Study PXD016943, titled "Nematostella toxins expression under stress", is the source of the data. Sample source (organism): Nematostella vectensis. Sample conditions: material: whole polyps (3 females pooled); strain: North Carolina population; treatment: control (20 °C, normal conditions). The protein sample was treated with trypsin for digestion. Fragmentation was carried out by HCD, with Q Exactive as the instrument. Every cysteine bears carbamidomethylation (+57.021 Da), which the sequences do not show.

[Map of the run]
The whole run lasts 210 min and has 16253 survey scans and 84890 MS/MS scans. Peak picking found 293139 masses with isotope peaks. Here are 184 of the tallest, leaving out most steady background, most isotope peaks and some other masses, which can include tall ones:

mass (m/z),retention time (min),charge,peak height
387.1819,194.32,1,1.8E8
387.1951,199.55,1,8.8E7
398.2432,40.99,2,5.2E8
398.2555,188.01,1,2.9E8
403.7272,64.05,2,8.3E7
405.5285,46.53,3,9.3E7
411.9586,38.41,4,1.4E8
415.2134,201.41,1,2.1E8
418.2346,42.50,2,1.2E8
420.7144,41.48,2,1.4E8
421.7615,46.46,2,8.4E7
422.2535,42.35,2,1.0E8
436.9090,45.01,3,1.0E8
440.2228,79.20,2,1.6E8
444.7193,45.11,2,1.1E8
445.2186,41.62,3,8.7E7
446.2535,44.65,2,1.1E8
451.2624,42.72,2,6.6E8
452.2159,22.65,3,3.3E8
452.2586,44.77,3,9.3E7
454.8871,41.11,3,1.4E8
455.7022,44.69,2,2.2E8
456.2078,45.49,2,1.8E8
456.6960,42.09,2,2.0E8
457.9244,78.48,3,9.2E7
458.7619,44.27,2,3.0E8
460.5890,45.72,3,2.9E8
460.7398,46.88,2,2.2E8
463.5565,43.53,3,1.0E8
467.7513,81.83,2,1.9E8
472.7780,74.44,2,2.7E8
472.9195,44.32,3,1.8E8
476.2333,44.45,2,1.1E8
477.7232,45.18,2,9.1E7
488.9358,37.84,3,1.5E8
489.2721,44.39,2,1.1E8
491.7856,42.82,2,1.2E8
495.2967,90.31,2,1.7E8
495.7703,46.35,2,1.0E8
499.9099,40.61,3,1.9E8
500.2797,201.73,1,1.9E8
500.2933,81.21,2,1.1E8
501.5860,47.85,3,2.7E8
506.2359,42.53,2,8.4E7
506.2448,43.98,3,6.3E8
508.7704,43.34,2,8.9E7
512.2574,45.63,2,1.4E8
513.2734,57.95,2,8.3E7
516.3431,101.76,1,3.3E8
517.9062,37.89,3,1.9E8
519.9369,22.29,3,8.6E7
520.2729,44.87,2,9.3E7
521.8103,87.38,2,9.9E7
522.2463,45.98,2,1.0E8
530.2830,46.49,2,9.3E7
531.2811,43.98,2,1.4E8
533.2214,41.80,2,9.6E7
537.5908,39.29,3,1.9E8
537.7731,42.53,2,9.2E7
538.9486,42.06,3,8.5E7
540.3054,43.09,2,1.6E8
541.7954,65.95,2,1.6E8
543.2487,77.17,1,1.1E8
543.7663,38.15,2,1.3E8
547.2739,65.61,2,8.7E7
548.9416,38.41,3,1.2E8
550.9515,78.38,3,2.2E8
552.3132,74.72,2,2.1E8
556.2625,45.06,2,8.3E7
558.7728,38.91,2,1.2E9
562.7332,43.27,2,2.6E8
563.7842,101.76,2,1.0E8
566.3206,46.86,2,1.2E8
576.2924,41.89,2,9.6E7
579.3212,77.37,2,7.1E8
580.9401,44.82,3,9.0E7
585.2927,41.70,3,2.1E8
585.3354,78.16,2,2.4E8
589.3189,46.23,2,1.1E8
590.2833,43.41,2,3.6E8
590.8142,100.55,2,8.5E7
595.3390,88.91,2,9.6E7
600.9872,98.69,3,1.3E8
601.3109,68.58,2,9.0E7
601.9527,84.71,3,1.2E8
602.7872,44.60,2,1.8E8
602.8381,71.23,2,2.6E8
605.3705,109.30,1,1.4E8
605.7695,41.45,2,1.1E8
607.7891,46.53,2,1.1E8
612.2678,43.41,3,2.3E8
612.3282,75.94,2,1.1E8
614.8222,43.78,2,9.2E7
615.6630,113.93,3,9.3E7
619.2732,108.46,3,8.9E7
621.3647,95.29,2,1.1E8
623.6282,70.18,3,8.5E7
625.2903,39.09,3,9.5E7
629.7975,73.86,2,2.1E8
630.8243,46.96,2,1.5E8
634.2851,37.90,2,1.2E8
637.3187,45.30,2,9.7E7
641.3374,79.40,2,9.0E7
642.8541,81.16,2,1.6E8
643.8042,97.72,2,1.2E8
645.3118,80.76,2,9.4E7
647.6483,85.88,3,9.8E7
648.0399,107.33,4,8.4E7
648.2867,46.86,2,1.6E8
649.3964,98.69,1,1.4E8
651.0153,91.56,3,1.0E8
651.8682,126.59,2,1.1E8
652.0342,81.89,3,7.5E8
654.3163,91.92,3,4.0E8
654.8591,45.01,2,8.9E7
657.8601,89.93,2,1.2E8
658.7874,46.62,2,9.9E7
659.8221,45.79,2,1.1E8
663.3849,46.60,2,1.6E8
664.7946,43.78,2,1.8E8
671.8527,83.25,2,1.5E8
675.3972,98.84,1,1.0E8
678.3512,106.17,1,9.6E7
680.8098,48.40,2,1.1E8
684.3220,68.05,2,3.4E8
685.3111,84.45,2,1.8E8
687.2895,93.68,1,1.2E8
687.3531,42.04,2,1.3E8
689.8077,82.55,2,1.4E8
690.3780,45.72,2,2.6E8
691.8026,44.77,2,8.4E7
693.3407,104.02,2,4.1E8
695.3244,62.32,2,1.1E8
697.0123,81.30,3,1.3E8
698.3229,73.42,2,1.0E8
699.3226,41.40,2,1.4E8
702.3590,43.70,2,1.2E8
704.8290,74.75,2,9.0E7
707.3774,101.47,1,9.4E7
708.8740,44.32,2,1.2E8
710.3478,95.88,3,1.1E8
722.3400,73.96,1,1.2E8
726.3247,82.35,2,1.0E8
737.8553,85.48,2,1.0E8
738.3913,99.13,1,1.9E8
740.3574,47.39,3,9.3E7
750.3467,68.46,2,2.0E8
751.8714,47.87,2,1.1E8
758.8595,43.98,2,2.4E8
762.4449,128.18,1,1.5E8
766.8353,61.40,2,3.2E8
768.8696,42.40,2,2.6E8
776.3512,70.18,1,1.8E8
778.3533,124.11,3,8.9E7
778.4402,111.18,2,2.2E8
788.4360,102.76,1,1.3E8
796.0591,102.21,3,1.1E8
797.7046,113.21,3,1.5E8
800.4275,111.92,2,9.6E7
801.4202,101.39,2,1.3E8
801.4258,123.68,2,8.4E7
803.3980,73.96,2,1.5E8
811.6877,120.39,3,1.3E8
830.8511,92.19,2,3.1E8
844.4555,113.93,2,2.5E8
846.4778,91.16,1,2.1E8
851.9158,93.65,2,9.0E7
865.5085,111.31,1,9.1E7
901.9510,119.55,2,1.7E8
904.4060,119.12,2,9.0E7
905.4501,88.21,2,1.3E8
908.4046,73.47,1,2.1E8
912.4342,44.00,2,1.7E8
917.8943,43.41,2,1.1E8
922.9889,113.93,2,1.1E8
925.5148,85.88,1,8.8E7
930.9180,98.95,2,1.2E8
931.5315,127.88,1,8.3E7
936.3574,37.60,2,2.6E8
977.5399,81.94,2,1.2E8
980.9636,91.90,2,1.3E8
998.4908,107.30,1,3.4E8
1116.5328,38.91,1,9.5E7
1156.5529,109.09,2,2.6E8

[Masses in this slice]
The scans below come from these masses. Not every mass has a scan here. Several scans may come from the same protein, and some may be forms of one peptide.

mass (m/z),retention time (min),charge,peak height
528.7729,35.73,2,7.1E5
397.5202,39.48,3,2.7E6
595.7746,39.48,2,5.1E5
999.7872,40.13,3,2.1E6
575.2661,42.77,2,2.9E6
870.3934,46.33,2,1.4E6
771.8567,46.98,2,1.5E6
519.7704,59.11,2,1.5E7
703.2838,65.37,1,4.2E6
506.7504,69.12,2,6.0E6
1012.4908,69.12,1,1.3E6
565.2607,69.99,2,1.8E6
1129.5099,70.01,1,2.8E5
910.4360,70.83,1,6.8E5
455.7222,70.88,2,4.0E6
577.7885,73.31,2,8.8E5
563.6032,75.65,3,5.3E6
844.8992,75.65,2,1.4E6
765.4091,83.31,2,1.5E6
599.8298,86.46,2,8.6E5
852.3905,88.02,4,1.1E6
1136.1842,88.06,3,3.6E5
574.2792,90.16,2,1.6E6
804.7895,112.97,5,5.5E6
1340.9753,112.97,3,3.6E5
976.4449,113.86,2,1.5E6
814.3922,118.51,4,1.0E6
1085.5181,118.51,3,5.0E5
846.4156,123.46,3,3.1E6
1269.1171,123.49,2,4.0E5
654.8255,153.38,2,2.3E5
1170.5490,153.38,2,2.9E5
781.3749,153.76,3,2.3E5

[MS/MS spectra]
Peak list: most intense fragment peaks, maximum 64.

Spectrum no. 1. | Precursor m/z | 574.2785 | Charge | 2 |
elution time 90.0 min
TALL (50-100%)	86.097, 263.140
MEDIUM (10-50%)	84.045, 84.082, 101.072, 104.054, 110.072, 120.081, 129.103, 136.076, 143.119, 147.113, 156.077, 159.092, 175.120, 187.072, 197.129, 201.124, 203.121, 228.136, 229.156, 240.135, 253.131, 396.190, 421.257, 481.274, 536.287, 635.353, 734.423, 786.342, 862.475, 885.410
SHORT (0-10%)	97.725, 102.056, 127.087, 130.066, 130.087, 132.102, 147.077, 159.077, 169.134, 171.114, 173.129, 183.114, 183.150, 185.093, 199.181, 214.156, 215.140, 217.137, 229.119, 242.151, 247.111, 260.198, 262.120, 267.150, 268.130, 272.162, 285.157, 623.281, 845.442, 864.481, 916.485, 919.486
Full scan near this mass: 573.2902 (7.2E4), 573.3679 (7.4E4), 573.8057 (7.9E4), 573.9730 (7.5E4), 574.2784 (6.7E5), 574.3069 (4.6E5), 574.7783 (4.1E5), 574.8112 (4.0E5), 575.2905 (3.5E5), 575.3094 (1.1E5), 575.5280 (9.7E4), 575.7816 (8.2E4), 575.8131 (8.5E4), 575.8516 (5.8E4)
Suggested sequence: GIAHDEYVPF, 0.95
From: Malectin domain-containing protein (NEMVEDRAFT_v1g179566, A7RLY6)
Peak labels:
mz,ion
84.045,imm. E-H2O
86.097,imm. L/I
102.056,imm. E
110.072,imm. H
120.081,imm. F
136.076,imm. Y
143.119,a2
171.114,b2
214.156,a3
242.151,b3
263.140,y2
623.281,b6
786.342,b7
885.410,b8

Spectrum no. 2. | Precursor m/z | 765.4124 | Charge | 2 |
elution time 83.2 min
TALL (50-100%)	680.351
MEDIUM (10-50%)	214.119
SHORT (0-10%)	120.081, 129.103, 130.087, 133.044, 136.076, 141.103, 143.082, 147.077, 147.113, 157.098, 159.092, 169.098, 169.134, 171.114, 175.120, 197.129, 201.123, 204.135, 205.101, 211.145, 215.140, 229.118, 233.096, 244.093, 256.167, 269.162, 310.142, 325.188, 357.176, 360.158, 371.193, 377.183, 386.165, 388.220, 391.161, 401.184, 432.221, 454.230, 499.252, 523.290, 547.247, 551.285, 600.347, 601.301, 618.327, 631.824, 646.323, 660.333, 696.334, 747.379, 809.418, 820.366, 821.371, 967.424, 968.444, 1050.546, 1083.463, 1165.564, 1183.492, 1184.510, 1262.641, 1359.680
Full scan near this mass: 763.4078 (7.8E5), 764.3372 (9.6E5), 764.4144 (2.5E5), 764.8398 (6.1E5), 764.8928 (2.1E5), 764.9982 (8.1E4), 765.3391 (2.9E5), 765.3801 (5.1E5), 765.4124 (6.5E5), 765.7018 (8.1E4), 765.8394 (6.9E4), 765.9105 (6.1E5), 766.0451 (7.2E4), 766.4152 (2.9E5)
Suggested sequence: VAPPDQILYQTER, 0.90
From: Malectin domain-containing protein (NEMVEDRAFT_v1g179566, A7RLY6)
Peak labels:
mz,ion
136.076,imm. Y
141.103,int(AP-CO)
169.098,int(AP)
171.114,b2
175.120,y1
244.093,int(DQ)
310.142,int(PPD)
357.176,int(DQI)
454.230,int(PDQI)
551.285,int(PPDQI)
631.824,y10++
680.351,y11++
696.334,y5
809.418,y6
1262.641,y10

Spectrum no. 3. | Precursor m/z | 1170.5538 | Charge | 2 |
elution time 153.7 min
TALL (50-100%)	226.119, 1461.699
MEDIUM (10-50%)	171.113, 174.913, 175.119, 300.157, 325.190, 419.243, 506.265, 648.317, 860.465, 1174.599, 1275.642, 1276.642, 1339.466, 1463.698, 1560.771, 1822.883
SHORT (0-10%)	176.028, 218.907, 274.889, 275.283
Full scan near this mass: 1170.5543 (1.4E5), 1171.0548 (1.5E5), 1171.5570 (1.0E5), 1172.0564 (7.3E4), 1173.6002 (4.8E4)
Suggested sequence: GLEMSDFVGETGEQLVNDMLR, 0.99
From: Heat shock 70 kDa protein 12A (NEMVEDRAFT_v1g241559, A7RYG6)
Peak labels:
mz,ion
171.113,b2
175.119,y1
300.157,b3
419.243,y3
648.317,y5
860.465,y7
1174.599,y10
1275.642,y11
1276.642,y11 13C
1461.699,y13
1560.771,y14
1822.883,y16

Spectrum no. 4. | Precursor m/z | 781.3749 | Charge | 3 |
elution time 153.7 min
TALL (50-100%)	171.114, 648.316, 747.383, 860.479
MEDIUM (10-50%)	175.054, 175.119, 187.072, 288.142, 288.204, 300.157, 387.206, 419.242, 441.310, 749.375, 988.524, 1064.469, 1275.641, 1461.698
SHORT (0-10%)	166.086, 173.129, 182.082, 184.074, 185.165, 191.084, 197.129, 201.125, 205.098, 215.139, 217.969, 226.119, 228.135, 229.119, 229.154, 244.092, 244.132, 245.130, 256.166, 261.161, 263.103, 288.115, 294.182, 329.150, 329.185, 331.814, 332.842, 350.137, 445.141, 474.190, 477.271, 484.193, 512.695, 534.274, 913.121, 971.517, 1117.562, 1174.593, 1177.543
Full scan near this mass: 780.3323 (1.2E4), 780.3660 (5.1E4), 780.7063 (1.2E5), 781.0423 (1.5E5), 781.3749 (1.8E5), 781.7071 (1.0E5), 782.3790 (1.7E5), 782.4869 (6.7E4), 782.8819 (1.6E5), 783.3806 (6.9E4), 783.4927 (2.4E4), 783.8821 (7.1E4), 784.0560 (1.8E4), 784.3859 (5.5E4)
Suggested sequence: GLEMSDFVGETGEQLVNDMLR selected as M+2, 0.99
From: Heat shock 70 kDa protein 12A (NEMVEDRAFT_v1g241559, A7RYG6)
Peak labels:
mz,ion
171.114,b2
175.119,y1
187.072,int(GE)
263.103,int(DF)
288.204,y2
300.157,b3
350.137,int(SDF)
419.242,y3
534.274,y4
648.316,y5
747.383,y6
860.479,y7
971.517,y8-NH3
988.524,y8
1117.562,y9
1174.593,y10
1275.641,y11
1461.698,y13

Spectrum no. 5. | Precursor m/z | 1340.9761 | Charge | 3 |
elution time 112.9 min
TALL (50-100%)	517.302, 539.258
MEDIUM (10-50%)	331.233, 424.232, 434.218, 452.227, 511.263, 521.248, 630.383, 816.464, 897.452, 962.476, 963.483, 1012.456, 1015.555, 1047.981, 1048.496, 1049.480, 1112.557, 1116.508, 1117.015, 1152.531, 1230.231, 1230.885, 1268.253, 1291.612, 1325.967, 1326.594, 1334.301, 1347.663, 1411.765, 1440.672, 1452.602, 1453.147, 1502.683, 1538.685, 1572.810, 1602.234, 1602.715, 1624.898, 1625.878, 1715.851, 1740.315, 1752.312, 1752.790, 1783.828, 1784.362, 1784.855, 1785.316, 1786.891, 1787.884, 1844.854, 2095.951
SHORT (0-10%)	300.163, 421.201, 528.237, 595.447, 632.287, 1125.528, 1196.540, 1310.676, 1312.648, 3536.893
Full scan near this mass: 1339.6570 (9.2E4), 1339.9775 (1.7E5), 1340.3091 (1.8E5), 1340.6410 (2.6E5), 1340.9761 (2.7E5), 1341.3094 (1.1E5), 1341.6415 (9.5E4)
Suggested sequence: GGLSHSPQMEVSDREGENLAHAGSCPEAVAQWIGELAK selected as M+3, 0.90
From: SCP domain-containing protein (NEMVEDRAFT_v1g243143, A7S659)
Peak labels:
mz,ion
331.233,y3
424.232,a5
434.218,b5-H2O
452.227,b5
511.263,a6
517.302,y5
521.248,b6-H2O
539.258,b6
630.383,y6
816.464,y7
962.476,y18++
1012.456,b19++
1015.555,y9
1047.981,b20++
1116.508,b21++
1117.015,b21++ 13C
1334.301,parent-NH3+++
1411.765,y13
1715.851,y16
1740.315,y32++
1783.828,y33++
1786.891,y17
1787.884,y17 13C

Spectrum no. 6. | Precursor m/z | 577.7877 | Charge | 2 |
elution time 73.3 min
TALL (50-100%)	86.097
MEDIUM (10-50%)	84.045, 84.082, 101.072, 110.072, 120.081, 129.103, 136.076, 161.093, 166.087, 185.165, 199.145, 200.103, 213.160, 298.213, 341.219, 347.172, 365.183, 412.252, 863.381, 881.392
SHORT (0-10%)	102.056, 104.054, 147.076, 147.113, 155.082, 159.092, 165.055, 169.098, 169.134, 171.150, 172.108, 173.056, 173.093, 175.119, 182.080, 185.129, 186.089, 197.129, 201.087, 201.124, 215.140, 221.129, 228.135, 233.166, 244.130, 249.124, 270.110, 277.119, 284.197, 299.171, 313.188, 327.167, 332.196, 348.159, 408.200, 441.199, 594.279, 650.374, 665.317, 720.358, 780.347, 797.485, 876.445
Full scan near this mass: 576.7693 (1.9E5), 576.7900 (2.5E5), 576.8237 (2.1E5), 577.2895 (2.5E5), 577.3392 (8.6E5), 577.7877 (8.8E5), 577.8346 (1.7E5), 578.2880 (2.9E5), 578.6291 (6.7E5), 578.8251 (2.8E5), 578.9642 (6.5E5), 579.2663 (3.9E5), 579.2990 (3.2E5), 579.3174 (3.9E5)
Suggested sequence: HAQAWADTLAA, 0.85
From: SCP domain-containing protein (NEMVEDRAFT_v1g243143, A7S659)
Peak labels:
mz,ion
84.045,imm. Q-NH3
86.097,imm. L/I
101.072,imm. Q
110.072,imm. H
159.092,imm. W
161.093,y2
408.200,b4
441.199,b8++
594.279,b5
665.317,b6
780.347,b7
863.381,b8-H2O
881.392,b8

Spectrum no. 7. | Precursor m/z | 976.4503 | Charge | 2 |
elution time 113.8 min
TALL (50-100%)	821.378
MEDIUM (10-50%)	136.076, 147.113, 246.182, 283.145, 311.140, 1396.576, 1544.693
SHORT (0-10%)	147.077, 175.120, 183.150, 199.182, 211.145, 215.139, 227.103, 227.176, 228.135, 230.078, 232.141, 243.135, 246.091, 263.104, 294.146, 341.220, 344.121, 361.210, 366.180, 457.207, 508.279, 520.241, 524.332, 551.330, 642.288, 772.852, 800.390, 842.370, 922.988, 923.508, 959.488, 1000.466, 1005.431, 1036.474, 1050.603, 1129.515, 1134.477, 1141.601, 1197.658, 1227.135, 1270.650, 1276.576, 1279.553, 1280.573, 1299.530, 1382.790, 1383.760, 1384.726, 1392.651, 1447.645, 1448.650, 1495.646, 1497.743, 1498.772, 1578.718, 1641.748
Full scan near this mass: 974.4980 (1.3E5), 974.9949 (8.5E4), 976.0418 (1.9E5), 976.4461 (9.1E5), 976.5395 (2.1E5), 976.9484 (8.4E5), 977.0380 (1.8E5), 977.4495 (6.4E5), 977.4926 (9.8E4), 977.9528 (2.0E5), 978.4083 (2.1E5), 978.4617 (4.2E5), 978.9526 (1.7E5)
Suggested sequence: YFPPGNFEAEYEFDVK, 0.99
From: SCP domain-containing protein (NEMVEDRAFT_v1g243143, A7S659)
Peak labels:
mz,ion
136.076,imm. Y
147.113,y1
246.182,y2
263.104,int(FD)
283.145,a2
311.140,b2
361.210,y3
366.180,int(PPGN)
508.279,y4
642.288,int(PPGNFE)
772.852,y13++
800.390,y6
821.378,y14++
1000.466,y8
1129.515,y9
1276.576,y10
1447.645,y12
1448.650,y12 13C
1544.693,y13
1641.748,y14

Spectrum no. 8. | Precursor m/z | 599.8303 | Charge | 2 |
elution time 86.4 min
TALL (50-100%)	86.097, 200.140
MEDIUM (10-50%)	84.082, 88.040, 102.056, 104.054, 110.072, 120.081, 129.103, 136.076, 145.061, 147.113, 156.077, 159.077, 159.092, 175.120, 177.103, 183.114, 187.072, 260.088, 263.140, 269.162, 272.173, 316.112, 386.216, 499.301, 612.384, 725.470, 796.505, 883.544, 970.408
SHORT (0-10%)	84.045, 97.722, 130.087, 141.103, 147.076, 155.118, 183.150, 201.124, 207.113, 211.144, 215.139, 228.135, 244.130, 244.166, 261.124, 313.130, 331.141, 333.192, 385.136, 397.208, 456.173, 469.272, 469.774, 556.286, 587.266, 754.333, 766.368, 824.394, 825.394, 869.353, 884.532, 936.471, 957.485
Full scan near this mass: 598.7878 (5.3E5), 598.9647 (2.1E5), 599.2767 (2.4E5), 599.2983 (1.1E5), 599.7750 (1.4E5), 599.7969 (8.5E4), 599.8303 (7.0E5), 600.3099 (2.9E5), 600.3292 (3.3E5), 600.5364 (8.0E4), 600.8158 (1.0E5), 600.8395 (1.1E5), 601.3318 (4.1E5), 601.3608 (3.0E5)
Suggested sequence: DAESALLINPR, 0.99
From: C2 domain-containing protein (NEMVEDRAFT_v1g223574, A7T7Y4)
Peak labels:
mz,ion
84.045,imm. E-H2O
86.097,imm. L/I
88.040,a1
102.056,imm. E
159.077,a2
175.120,y1
187.072,b2
272.173,y2
316.112,b3
385.136,b4-H2O
386.216,y3
456.173,b5-H2O
499.301,y4
587.266,b6
612.384,y5
725.470,y6
796.505,y7
883.544,y8

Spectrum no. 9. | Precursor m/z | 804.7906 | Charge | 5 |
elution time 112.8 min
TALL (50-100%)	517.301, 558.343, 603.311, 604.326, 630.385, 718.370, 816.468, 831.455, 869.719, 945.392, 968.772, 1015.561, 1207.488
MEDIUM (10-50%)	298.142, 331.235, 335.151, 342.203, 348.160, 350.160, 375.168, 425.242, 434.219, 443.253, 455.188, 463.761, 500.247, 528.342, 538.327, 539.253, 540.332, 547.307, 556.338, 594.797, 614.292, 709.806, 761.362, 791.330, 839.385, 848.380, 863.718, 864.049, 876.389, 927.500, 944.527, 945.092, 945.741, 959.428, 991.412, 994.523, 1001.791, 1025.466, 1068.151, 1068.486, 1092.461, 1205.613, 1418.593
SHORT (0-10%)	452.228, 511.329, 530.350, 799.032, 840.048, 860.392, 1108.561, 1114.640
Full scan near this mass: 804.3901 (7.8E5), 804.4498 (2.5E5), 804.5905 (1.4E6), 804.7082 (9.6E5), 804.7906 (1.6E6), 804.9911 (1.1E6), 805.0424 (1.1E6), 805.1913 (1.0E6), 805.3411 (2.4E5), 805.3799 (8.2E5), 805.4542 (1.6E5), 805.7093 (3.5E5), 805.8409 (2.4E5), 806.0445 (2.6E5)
Suggested sequence: GGLSHSPQMEVSDREGENLAHAGSCPEAVAQWIGELAK selected as M+2, 0.85
From: SCP domain-containing protein (NEMVEDRAFT_v1g243143, A7S659)
Peak labels:
mz,ion
298.142,int(PEA)
331.235,y3
434.219,b5-H2O
443.253,y4-NH3
452.228,b5
463.761,y8-H2O++
517.301,y5
539.253,b6
630.385,y6
816.468,y7
869.719,b25+++
927.500,y8-NH3
944.527,y8
945.092,b27+++
968.772,b28+++
1001.791,b29+++
1015.561,y9
1025.466,b30+++
1068.151,b31+++
1068.486,b31+++ 13C
1114.640,y10

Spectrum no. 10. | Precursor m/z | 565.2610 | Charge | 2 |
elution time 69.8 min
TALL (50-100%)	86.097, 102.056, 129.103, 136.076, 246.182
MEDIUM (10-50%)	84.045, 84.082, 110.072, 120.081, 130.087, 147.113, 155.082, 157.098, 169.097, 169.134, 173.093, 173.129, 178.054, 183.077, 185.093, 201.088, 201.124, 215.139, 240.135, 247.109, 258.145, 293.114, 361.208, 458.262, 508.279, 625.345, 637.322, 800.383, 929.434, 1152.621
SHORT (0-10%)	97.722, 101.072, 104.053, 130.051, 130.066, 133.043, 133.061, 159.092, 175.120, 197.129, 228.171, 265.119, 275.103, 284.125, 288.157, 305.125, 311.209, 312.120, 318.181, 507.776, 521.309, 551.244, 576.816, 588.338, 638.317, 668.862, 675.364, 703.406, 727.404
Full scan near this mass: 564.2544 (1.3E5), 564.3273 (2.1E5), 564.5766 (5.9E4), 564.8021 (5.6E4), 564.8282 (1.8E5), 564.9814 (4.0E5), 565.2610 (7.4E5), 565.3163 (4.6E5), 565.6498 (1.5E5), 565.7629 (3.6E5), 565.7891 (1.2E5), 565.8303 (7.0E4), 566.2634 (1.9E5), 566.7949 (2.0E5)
Relative to scan 7, this peptide measures about 822.38 Da lighter. The peaks in common include that scan's y1, y2, y3, y4 and y6.
Suggested sequence: EAEYEFDVK, 0.99
From: SCP domain-containing protein (NEMVEDRAFT_v1g243143, A7S659)
Peak labels:
mz,ion
84.045,imm. E-H2O
84.082,imm. K-NH3
102.056,a1
120.081,imm. F
129.103,y1-H2O
130.087,y1-NH3
136.076,imm. Y
147.113,y1
173.093,a2
183.077,b2-H2O
201.088,b2
228.171,y2-H2O
246.182,y2
312.120,b3-H2O
361.208,y3
508.279,y4
637.322,y5
800.383,y6
929.434,y7

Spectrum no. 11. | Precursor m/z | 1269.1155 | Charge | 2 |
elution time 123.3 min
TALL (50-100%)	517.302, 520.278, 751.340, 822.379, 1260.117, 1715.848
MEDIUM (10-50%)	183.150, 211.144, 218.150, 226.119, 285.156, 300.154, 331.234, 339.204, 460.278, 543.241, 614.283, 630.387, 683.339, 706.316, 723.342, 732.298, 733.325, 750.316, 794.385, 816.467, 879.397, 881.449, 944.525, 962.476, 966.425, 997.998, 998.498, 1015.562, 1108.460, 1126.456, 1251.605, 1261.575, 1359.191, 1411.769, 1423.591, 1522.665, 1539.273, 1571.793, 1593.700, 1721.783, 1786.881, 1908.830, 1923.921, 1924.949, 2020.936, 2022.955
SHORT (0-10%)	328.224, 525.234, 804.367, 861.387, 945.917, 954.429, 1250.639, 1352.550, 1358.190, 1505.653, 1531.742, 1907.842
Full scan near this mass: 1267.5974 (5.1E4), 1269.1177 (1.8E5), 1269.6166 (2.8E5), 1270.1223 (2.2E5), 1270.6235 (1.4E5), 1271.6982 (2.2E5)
Suggested sequence: EGENLAHAGSCPEAVAQWIGELAK, 0.99
From: SCP domain-containing protein (NEMVEDRAFT_v1g243143, A7S659)
Peak labels:
mz,ion
218.150,y2
300.154,int(EAV)
331.234,y3
460.278,y4
517.302,y5
525.234,b5-H2O
543.241,b5
614.283,b6
630.387,y6
723.342,a7
733.325,b7-H2O
751.340,b7
794.385,a8
804.367,b8-H2O
816.467,y7
822.379,b8
861.387,b17++
879.397,b9
944.525,y8
945.917,b18-NH3++
954.429,b18++
962.476,y18++
966.425,b10
997.998,y19++
998.498,y19++ 13C
1015.562,y9
1108.460,b11-H2O
1126.456,b11
1260.117,parent-H2O++
1352.550,b13
1411.769,y13
1423.591,b14
1505.653,b15-NH3
1522.665,b15
1571.793,y14
1593.700,b16
1715.848,y16
1721.783,b17
1786.881,y17
1907.842,b18
1908.830,b18 13C
1923.921,y18
2020.936,b19

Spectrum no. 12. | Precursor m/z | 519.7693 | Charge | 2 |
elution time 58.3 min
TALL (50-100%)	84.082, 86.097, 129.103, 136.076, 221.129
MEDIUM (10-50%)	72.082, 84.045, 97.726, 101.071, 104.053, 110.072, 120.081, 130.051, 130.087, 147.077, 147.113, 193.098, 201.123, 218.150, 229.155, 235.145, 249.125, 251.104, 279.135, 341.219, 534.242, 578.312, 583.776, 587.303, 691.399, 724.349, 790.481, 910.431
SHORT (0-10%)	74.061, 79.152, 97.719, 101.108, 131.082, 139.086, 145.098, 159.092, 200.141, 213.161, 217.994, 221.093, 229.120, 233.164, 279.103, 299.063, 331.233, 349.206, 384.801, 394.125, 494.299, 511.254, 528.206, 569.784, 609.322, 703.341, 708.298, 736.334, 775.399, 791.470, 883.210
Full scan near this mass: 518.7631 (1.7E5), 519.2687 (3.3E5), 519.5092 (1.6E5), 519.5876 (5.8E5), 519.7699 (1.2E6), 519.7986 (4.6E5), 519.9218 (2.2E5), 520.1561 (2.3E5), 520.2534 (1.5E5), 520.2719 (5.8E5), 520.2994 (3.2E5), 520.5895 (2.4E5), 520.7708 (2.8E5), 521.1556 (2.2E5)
Suggested sequence: KWDDYLAK, 0.99
From: SCP domain-containing protein (NEMVEDRAFT_v1g243143, A7S659)
Peak labels:
mz,ion
84.082,imm. K-NH3
86.097,imm. L/I
101.108,a1
129.103,y1-H2O
130.087,y1-NH3
136.076,imm. Y
147.113,y1
159.092,imm. W
200.141,y2-H2O
201.123,y2-NH3
218.150,y2
331.233,y3
394.125,int(DDY)
494.299,y4
511.254,parent-NH3++
528.206,b4-NH3
609.322,y5
708.298,b5
724.349,y6
910.431,y7

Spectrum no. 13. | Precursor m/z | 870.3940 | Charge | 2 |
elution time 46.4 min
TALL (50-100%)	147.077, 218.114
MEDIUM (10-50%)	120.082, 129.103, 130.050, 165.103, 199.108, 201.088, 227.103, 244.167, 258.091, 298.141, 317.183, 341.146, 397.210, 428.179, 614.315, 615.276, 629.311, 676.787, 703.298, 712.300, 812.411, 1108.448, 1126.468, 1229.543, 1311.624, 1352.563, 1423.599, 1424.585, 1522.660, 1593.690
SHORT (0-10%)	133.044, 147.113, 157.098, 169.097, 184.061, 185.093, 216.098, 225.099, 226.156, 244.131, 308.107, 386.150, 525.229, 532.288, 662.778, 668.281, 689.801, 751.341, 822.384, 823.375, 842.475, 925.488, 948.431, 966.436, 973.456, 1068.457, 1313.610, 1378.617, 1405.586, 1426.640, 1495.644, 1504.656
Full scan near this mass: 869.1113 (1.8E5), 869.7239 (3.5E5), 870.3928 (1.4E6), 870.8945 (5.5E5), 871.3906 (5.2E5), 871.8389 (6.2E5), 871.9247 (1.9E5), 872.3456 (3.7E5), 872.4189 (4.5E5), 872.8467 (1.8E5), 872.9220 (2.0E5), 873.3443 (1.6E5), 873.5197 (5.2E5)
Relative to scan 11, the neutral mass is about 797.44 Da lighter. Shared peaks include scan 11's b7, b8, b10, b11, b13, b14, b15 and b16. Shifted by that mass: scan 11's y8 to 147.077 (y1 here), y9 to 218.114 (y2 here), y13 to 614.315 (y6 here).
Suggested sequence: EGENLAHAGSCPEAVAQ, 0.99
From: SCP domain-containing protein (NEMVEDRAFT_v1g243143, A7S659)
Peak labels:
mz,ion
130.050,y1-NH3
133.044,imm. C(cam)
147.077,y1
199.108,int(PE-CO)
201.088,y2-NH3
216.098,int(AGS)
218.114,y2
227.103,int(PE)
258.091,int(CP)
298.141,int(PEA)
317.183,y3
397.210,int(PEAV)
525.229,b5-H2O
614.315,y6
676.787,b13++
703.298,b14-H2O++
712.300,b14++
751.341,b7
822.384,b8
948.431,b10-H2O
966.436,b10
1108.448,b11-H2O
1126.468,b11
1352.563,b13
1405.586,b14-H2O
1423.599,b14
1504.656,b15-H2O
1522.660,b15
1593.690,b16

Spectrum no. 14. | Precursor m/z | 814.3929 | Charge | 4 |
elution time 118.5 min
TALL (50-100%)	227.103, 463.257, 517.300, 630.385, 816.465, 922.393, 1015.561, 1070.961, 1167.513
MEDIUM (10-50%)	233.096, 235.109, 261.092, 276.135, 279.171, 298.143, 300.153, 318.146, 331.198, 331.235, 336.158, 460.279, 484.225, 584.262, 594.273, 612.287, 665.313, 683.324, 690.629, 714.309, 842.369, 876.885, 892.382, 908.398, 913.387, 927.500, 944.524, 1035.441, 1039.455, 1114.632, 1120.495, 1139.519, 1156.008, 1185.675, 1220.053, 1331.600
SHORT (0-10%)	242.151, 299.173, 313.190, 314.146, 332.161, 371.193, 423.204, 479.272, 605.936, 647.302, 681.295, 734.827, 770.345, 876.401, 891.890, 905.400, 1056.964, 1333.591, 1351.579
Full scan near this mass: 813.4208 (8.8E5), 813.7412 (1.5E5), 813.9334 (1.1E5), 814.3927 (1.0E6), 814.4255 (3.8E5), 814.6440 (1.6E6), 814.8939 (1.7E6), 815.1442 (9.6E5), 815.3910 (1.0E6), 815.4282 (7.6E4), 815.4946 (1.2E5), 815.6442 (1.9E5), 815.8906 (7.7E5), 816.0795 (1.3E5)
Compared with scan 11, this peptide measures about 717.33 Da heavier. Recurring here: that scan's y3, y4, y5, y6, y7, y8 and y9. Shifted by that mass, divided by the ion's charge: that scan's b6 to 1331.600 (b12 here), b17++ to 1220.053 (b23++ here).
Suggested sequence: MEVSDREGENLAHAGSCPEAVAQWIGELAK, 0.99
From: SCP domain-containing protein (NEMVEDRAFT_v1g243143, A7S659)
Peak labels:
mz,ion
227.103,int(PE)
233.096,a2
242.151,int(AVA)
261.092,b2
298.143,int(PEA)
299.173,int(NLA)
331.235,y3
332.161,a3
371.193,int(EAVA)
460.279,y4
517.300,y5
630.385,y6
690.629,b19+++
714.309,b20+++
734.827,b13++
770.345,b14++
816.465,y7
842.369,b16++
913.387,b17-H2O++
922.393,b17++
927.500,y8-NH3
944.524,y8
1015.561,y9
1035.441,b19++
1070.961,b20++
1114.632,y10
1120.495,b21++
1156.008,b22++
1185.675,y11
1220.053,b23++
1331.600,b12

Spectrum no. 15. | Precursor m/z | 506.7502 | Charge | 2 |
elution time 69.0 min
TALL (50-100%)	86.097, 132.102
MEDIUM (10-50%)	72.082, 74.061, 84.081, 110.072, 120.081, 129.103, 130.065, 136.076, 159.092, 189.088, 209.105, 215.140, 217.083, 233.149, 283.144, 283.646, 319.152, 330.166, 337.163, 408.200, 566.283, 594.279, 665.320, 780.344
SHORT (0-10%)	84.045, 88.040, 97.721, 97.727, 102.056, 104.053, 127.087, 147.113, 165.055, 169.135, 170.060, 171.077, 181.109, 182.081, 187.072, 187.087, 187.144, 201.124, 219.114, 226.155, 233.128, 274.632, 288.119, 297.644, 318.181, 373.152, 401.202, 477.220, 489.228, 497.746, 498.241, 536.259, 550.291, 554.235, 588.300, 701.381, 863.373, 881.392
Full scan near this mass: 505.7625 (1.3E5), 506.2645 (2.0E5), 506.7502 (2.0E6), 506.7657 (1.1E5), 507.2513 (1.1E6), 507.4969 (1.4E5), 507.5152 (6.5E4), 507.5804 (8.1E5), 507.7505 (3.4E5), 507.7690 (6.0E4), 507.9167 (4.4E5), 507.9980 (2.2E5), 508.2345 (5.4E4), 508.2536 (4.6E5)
Compared with scan 6, this peptide measures about 142.07 Da lighter. Shared peaks include scan 6's b4, b5, b6, b7 and b8.
Suggested sequence: HAQAWADTL, 0.99
From: SCP domain-containing protein (NEMVEDRAFT_v1g243143, A7S659)
Peak labels:
mz,ion
74.061,imm. T
84.045,imm. Q-NH3
86.097,imm. L/I
88.040,imm. D
110.072,imm. H
132.102,y1
159.092,imm. W
181.109,a2
187.072,int(AD)
189.088,int(DT-CO)
209.105,b2
215.140,y2-H2O
217.083,int(DT)
233.149,y2
288.119,int(ADT)
297.644,b5++
319.152,b3-H2O
330.166,y3-H2O
337.163,b3
373.152,int(WAD)
401.202,y4-H2O
408.200,b4
497.746,parent-H2O++
566.283,a5
594.279,b5
665.320,b6
780.344,b7
881.392,b8

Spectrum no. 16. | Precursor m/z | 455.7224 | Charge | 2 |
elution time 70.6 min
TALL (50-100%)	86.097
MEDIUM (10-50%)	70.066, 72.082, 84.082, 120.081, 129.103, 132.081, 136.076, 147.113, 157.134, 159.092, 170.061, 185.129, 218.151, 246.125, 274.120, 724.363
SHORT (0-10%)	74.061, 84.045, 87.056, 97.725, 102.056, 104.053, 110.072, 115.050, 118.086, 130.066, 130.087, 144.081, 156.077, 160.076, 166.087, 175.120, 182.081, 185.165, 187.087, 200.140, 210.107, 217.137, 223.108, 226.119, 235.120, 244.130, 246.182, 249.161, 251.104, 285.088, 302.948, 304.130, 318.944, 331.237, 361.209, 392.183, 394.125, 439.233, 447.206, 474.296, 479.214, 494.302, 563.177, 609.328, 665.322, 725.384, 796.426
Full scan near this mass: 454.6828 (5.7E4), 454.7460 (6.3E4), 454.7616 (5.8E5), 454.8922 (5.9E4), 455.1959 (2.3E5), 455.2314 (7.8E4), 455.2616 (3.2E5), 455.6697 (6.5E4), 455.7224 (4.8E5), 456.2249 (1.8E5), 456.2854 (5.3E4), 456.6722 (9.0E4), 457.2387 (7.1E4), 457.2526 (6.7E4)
Against scan 12, the neutral mass is about 128.09 Da lighter. Shared peaks include scan 12's y1, y2, y3, y4, y5 and y6.
Suggested sequence: WDDYLAK, 0.99
From: SCP domain-containing protein (NEMVEDRAFT_v1g243143, A7S659)
Peak labels:
mz,ion
84.082,imm. K-NH3
86.097,imm. L/I
129.103,y1-H2O
130.087,y1-NH3
136.076,imm. Y
147.113,y1
159.092,imm. W
200.140,y2-H2O
218.151,y2
274.120,a2
331.237,y3
392.183,int(DYL)
394.125,int(DDY)
447.206,parent-NH3++
494.302,y4
609.328,y5
724.363,y6

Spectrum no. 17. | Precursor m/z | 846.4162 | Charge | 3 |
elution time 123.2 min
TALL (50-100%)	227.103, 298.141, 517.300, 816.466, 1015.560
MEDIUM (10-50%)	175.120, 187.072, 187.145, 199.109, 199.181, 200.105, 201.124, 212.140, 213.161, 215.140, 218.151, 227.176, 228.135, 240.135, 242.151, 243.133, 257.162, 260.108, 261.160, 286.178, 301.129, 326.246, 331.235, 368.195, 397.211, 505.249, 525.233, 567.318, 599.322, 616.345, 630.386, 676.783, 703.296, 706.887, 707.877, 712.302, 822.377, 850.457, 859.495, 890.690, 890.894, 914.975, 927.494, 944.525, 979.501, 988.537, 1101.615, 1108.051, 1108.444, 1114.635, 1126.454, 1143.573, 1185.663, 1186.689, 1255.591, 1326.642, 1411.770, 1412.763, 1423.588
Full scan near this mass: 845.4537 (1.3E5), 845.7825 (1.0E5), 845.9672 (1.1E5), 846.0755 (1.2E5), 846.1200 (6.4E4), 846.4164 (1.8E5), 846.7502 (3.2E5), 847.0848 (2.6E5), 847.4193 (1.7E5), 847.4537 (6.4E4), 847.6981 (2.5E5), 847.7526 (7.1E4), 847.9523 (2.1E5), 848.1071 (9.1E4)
Same neutral mass as scan 11, at another charge and at about the same time. Recurring here: that scan's y2, y3, y5, y6, y7, y8, y9 and y13.
Suggested sequence: EGENLAHAGSCPEAVAQWIGELAK, 0.99
From: SCP domain-containing protein (NEMVEDRAFT_v1g243143, A7S659)
Peak labels:
mz,ion
187.072,b2
199.109,int(PE-CO)
200.105,int(AQ)
201.124,y2-NH3
215.140,int(EL-CO)
218.151,y2
227.103,int(PE)
228.135,int(NL)
242.151,int(AVA)
243.133,int(EL)
298.141,int(PEA)
331.235,y3
397.211,int(PEAV)
517.300,y5
525.233,b5-H2O
630.386,y6
676.783,b13++
703.296,b14-H2O++
712.302,b14++
816.466,y7
822.377,b8
927.494,y8-NH3
944.525,y8
1015.560,y9
1108.444,b11-H2O
1114.635,y10
1126.454,b11
1185.663,y11
1411.770,y13
1412.763,y13 13C
1423.588,b14

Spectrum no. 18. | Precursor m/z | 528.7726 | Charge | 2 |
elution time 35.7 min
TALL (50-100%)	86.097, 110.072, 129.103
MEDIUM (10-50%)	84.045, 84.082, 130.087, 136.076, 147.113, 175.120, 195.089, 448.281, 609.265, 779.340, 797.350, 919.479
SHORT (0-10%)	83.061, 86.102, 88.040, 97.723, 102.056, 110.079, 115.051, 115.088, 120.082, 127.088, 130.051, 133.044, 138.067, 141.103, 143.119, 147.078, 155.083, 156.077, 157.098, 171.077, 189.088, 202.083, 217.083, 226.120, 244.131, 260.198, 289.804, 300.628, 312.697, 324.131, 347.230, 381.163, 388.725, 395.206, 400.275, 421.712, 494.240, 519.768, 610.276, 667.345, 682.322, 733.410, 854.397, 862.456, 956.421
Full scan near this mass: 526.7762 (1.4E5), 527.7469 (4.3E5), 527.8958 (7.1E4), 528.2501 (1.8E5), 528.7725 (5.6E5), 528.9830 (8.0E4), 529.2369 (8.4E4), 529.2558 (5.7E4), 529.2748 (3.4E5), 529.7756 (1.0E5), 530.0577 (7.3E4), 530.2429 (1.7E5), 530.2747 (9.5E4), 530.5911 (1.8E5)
Suggested sequence: HGEGIDTSIK, 0.99
From: HTH cro/C1-type domain-containing protein (NEMVEDRAFT_v1g191780, A7SNR0)
Peak labels:
mz,ion
84.045,imm. E-H2O
84.082,imm. K-NH3
86.097,imm. L/I
88.040,imm. D
102.056,imm. E
110.072,imm. H
129.103,y1-H2O
130.087,y1-NH3
147.113,y1
171.077,int(TS-H2O)
189.088,int(TS)
195.089,b2
217.083,int(DT)
260.198,y2
324.131,b3
347.230,y3
448.281,y4
494.240,b5
519.768,parent-H2O++
609.265,b6
733.410,y7
779.340,b8-H2O
797.350,b8
862.456,y8
919.479,y9

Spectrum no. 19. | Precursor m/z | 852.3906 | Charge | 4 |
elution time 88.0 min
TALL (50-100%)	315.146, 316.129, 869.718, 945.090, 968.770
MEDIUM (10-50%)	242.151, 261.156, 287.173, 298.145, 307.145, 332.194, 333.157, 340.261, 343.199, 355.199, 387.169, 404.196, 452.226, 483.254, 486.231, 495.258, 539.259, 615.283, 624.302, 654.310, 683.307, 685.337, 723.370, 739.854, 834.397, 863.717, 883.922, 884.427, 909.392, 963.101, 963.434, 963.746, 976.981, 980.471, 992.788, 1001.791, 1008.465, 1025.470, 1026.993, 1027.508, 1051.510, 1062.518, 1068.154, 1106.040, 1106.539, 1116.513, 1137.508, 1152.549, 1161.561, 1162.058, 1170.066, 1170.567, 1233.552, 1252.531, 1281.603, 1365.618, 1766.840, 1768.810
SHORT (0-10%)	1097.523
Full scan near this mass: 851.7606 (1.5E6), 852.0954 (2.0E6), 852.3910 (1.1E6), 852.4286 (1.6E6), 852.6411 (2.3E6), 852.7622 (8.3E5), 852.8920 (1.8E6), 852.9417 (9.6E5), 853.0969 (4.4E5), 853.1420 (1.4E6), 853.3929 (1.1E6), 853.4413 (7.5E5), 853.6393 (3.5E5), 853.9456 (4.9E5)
Suggested sequence: GGLSHSPQMEVSDREGENLAHAGSCPEAVAQW, 0.90
From: SCP domain-containing protein (NEMVEDRAFT_v1g243143, A7S659)
Peak labels:
mz,ion
242.151,int(AVA)
298.145,int(PEA)
315.146,y2-H2O
316.129,y2-NH3
333.157,y2
387.169,y3-NH3
404.196,y3
452.226,b5
486.231,y4-NH3
539.259,b6
683.307,y13-H2O++
685.337,y6-H2O
739.854,y14-H2O++
869.718,b25+++
945.090,b27+++
963.434,y18++
968.770,b28+++
1001.791,b29+++
1025.470,b30+++
1068.154,b31+++
1116.513,b21++
1365.618,y13-H2O

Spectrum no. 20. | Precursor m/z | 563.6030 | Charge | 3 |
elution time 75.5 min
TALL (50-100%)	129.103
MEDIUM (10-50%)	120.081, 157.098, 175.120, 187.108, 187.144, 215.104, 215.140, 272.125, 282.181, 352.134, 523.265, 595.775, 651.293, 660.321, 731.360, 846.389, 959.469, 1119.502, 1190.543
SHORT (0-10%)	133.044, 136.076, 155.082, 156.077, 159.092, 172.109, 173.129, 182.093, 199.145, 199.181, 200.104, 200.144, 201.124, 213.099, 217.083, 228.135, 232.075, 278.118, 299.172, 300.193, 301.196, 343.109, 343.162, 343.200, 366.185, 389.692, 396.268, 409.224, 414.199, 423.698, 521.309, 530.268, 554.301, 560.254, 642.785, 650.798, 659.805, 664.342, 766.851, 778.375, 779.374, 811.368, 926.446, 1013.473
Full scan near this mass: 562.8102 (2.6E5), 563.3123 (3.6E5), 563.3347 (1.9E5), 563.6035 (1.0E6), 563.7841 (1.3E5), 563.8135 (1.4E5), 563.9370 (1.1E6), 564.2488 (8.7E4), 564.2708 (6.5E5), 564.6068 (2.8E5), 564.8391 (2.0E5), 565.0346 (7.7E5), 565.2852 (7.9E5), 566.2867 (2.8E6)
Suggested sequence: GVDVQACLDAHNSFR, 0.99
From: SCP domain-containing protein (NEMVEDRAFT_v1g243143, A7S659)
Peak labels:
mz,ion
120.081,imm. F
129.103,a2
133.044,imm. C(cam)
157.098,b2
172.109,int(QA-CO)
175.120,y1
187.108,int(VD-CO)
200.104,int(QA)
215.104,int(VD)
228.135,int(VQ)
232.075,int(AC)
272.125,b3
299.172,int(VQA)
343.162,int(DVQ)
366.185,y6++
409.224,y3
414.199,int(DVQA)
423.698,y7++
523.265,y4
560.254,y9++
595.775,y10++
650.798,y11-H2O++
651.293,y11-NH3++
659.805,y11++
660.321,y5
731.360,y6
766.851,y13++
846.389,y7
959.469,y8
1119.502,y9
1190.543,y10

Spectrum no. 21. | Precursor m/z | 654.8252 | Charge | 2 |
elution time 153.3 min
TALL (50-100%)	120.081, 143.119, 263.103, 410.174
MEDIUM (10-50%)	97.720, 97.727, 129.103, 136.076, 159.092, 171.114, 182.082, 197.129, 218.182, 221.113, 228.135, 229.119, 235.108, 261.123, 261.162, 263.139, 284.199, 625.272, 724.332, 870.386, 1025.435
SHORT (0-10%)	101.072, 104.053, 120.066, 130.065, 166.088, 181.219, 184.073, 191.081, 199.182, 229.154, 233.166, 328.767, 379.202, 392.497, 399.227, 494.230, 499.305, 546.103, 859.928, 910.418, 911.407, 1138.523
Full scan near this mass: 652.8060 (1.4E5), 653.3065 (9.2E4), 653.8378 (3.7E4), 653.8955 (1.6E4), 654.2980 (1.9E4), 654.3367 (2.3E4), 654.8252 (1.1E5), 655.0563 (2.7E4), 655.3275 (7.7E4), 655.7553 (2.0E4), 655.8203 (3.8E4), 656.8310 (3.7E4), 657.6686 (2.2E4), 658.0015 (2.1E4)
Suggested sequence: GILDWVMDTMK, 0.99
From: Kinesin motor domain-containing protein (NEMVEDRAFT_v1g167011, A7S6A9)
Peak labels:
mz,ion
104.053,imm. M
129.103,y1-H2O
143.119,a2
159.092,imm. W
171.114,b2
284.199,b3
379.202,y3
399.227,b4
494.230,y4
625.272,y5
724.332,y6
910.418,y7
1025.435,y8
1138.523,y9

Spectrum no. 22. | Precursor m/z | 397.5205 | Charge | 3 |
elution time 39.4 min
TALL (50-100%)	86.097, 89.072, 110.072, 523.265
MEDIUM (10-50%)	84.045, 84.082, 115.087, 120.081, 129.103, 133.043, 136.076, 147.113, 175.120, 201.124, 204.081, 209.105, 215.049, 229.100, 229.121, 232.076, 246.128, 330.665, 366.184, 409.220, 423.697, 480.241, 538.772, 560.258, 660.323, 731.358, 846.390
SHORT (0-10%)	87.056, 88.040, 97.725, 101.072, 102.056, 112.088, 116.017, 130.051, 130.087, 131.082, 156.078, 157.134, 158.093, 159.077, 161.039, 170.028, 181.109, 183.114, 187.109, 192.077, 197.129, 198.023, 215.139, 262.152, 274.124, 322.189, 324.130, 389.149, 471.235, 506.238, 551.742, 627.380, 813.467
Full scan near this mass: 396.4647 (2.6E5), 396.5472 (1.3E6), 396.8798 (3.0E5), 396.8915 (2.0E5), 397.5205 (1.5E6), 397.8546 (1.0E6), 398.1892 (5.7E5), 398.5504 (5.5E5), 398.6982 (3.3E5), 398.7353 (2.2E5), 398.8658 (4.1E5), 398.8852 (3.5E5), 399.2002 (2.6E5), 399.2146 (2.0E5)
Against scan 20, the neutral mass is about 498.25 Da lighter. Shared peaks include that scan's y3, y4, y5, y6, y6++, y7, y7++ and y9++.
Suggested sequence: ACLDAHNSFR, 0.99
From: SCP domain-containing protein (NEMVEDRAFT_v1g243143, A7S659)
Peak labels:
mz,ion
86.097,imm. L/I
87.056,imm. N
88.040,imm. D
110.072,imm. H
112.088,imm. R-NH3
120.081,imm. F
133.043,imm. C(cam)
158.093,y1-NH3
175.120,y1
181.109,int(AH-CO)
201.124,int(LD-CO)
204.081,a2
209.105,int(AH)
229.121,int(LD)
232.076,b2
246.128,int(CL-CO)
274.124,int(CL)
322.189,y2
324.130,int(DAH)
330.665,y5++
366.184,y6++
389.149,int(CLD)
409.220,y3
423.697,y7++
471.235,y8-H2O++
480.241,y8++
506.238,y4-NH3
523.265,y4
551.742,y9-NH3++
560.258,y9++
660.323,y5
731.358,y6
846.390,y7

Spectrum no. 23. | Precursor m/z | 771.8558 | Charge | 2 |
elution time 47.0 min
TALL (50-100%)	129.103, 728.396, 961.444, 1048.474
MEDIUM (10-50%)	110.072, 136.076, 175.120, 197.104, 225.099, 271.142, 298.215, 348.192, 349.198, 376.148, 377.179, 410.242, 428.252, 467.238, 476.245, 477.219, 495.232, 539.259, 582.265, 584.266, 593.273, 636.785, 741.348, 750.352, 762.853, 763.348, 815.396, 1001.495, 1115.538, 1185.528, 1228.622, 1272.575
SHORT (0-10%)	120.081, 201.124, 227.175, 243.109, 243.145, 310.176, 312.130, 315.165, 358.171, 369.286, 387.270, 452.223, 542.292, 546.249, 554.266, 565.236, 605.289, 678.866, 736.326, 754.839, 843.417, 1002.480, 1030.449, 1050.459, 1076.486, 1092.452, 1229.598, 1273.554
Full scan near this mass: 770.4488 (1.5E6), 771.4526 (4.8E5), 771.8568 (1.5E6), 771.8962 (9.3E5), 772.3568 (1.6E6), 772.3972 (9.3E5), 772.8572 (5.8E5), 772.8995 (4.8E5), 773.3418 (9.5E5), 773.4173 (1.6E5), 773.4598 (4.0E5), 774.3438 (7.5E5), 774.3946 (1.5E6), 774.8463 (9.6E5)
Suggested sequence: [Carbamyl]-GGLSHSPQMEVSDR, 0.85
From: SCP domain-containing protein (NEMVEDRAFT_v1g243143, A7S659)
Peak labels:
mz,ion
110.072,imm. H
175.120,y1
197.104,int(SH-CO)
201.124,int(LS)
225.099,int(SH)
243.145,a3
271.142,b3
312.130,int(SHS)
358.171,b4
377.179,y3
467.238,a5
476.245,y4
477.219,b5-H2O
495.232,b5
554.266,a6
582.265,b6
584.266,y10-H2O++
593.273,y10++
605.289,y5
636.785,y11++
736.326,y6
762.853,parent-H2O++
763.348,parent-NH3++
961.444,y8
1030.449,y9-H2O
1048.474,y9
1185.528,y10
1272.575,y11

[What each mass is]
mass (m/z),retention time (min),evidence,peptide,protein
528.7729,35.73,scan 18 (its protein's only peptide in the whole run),HGEGIDTSIK,HTH cro/C1-type domain-containing protein (A7SNR0) (rests on one peptide)
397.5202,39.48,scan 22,ACLDAHNSFR,SCP domain-containing protein (A7S659)
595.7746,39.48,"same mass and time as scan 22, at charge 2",ACLDAHNSFR,SCP domain-containing protein (A7S659)
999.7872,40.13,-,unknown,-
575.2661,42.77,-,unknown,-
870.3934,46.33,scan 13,EGENLAHAGSCPEAVAQ,SCP domain-containing protein (A7S659)
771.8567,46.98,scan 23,[Carbamyl]-GGLSHSPQMEVSDR,SCP domain-containing protein (A7S659)
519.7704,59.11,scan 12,KWDDYLAK,SCP domain-containing protein (A7S659)
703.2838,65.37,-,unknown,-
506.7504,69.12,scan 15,HAQAWADTL,SCP domain-containing protein (A7S659)
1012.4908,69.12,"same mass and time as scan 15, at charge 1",HAQAWADTL,SCP domain-containing protein (A7S659)
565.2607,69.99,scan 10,EAEYEFDVK,SCP domain-containing protein (A7S659)
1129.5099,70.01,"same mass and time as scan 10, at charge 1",EAEYEFDVK,SCP domain-containing protein (A7S659)
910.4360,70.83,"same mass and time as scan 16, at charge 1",WDDYLAK,SCP domain-containing protein (A7S659)
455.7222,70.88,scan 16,WDDYLAK,SCP domain-containing protein (A7S659)
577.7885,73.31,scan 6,HAQAWADTLAA,SCP domain-containing protein (A7S659)
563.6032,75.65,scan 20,GVDVQACLDAHNSFR,SCP domain-containing protein (A7S659)
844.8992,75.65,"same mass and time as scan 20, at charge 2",GVDVQACLDAHNSFR,SCP domain-containing protein (A7S659)
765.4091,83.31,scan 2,VAPPDQILYQTER,Malectin domain-containing protein (A7RLY6)
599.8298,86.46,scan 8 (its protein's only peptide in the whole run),DAESALLINPR,C2 domain-containing protein (A7T7Y4) (rests on one peptide)
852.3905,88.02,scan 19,GGLSHSPQMEVSDREGENLAHAGSCPEAVAQW,SCP domain-containing protein (A7S659)
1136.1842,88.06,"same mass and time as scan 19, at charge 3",GGLSHSPQMEVSDREGENLAHAGSCPEAVAQW,SCP domain-containing protein (A7S659)
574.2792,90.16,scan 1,GIAHDEYVPF,Malectin domain-containing protein (A7RLY6)
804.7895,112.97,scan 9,GGLSHSPQMEVSDREGENLAHAGSCPEAVAQWIGELAK selected as M+2,SCP domain-containing protein (A7S659)
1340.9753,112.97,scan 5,GGLSHSPQMEVSDREGENLAHAGSCPEAVAQWIGELAK selected as M+3,SCP domain-containing protein (A7S659)
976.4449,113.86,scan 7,YFPPGNFEAEYEFDVK,SCP domain-containing protein (A7S659)
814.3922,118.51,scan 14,MEVSDREGENLAHAGSCPEAVAQWIGELAK,SCP domain-containing protein (A7S659)
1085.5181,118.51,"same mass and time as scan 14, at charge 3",MEVSDREGENLAHAGSCPEAVAQWIGELAK,SCP domain-containing protein (A7S659)
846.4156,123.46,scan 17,EGENLAHAGSCPEAVAQWIGELAK,SCP domain-containing protein (A7S659)
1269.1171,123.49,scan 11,EGENLAHAGSCPEAVAQWIGELAK,SCP domain-containing protein (A7S659)
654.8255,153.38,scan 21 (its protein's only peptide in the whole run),GILDWVMDTMK,Kinesin motor domain-containing protein (A7S6A9) (rests on one peptide)
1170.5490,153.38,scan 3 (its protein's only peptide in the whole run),GLEMSDFVGETGEQLVNDMLR,Heat shock 70 kDa protein 12A (A7RYG6) (rests on one peptide)
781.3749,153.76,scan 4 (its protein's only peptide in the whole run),GLEMSDFVGETGEQLVNDMLR selected as M+2,Heat shock 70 kDa protein 12A (A7RYG6) (rests on one peptide)

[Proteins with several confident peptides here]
- Scans 1 and 2: 2 peptides of Malectin domain-containing protein (NEMVEDRAFT_v1g179566, A7RLY6). These scans cover residues 68-80 and 139-148 of its 257 residues.
- Scans 5, 6, 7, 9, 10, 11, 12, 13, 14, 15, 16, 17, 19, 20, 22 and 23: 14 peptides of SCP domain-containing protein (NEMVEDRAFT_v1g243143, A7S659). These scans cover residues 29-43, 52-70, 72-109 and 154-169 of its 170 residues.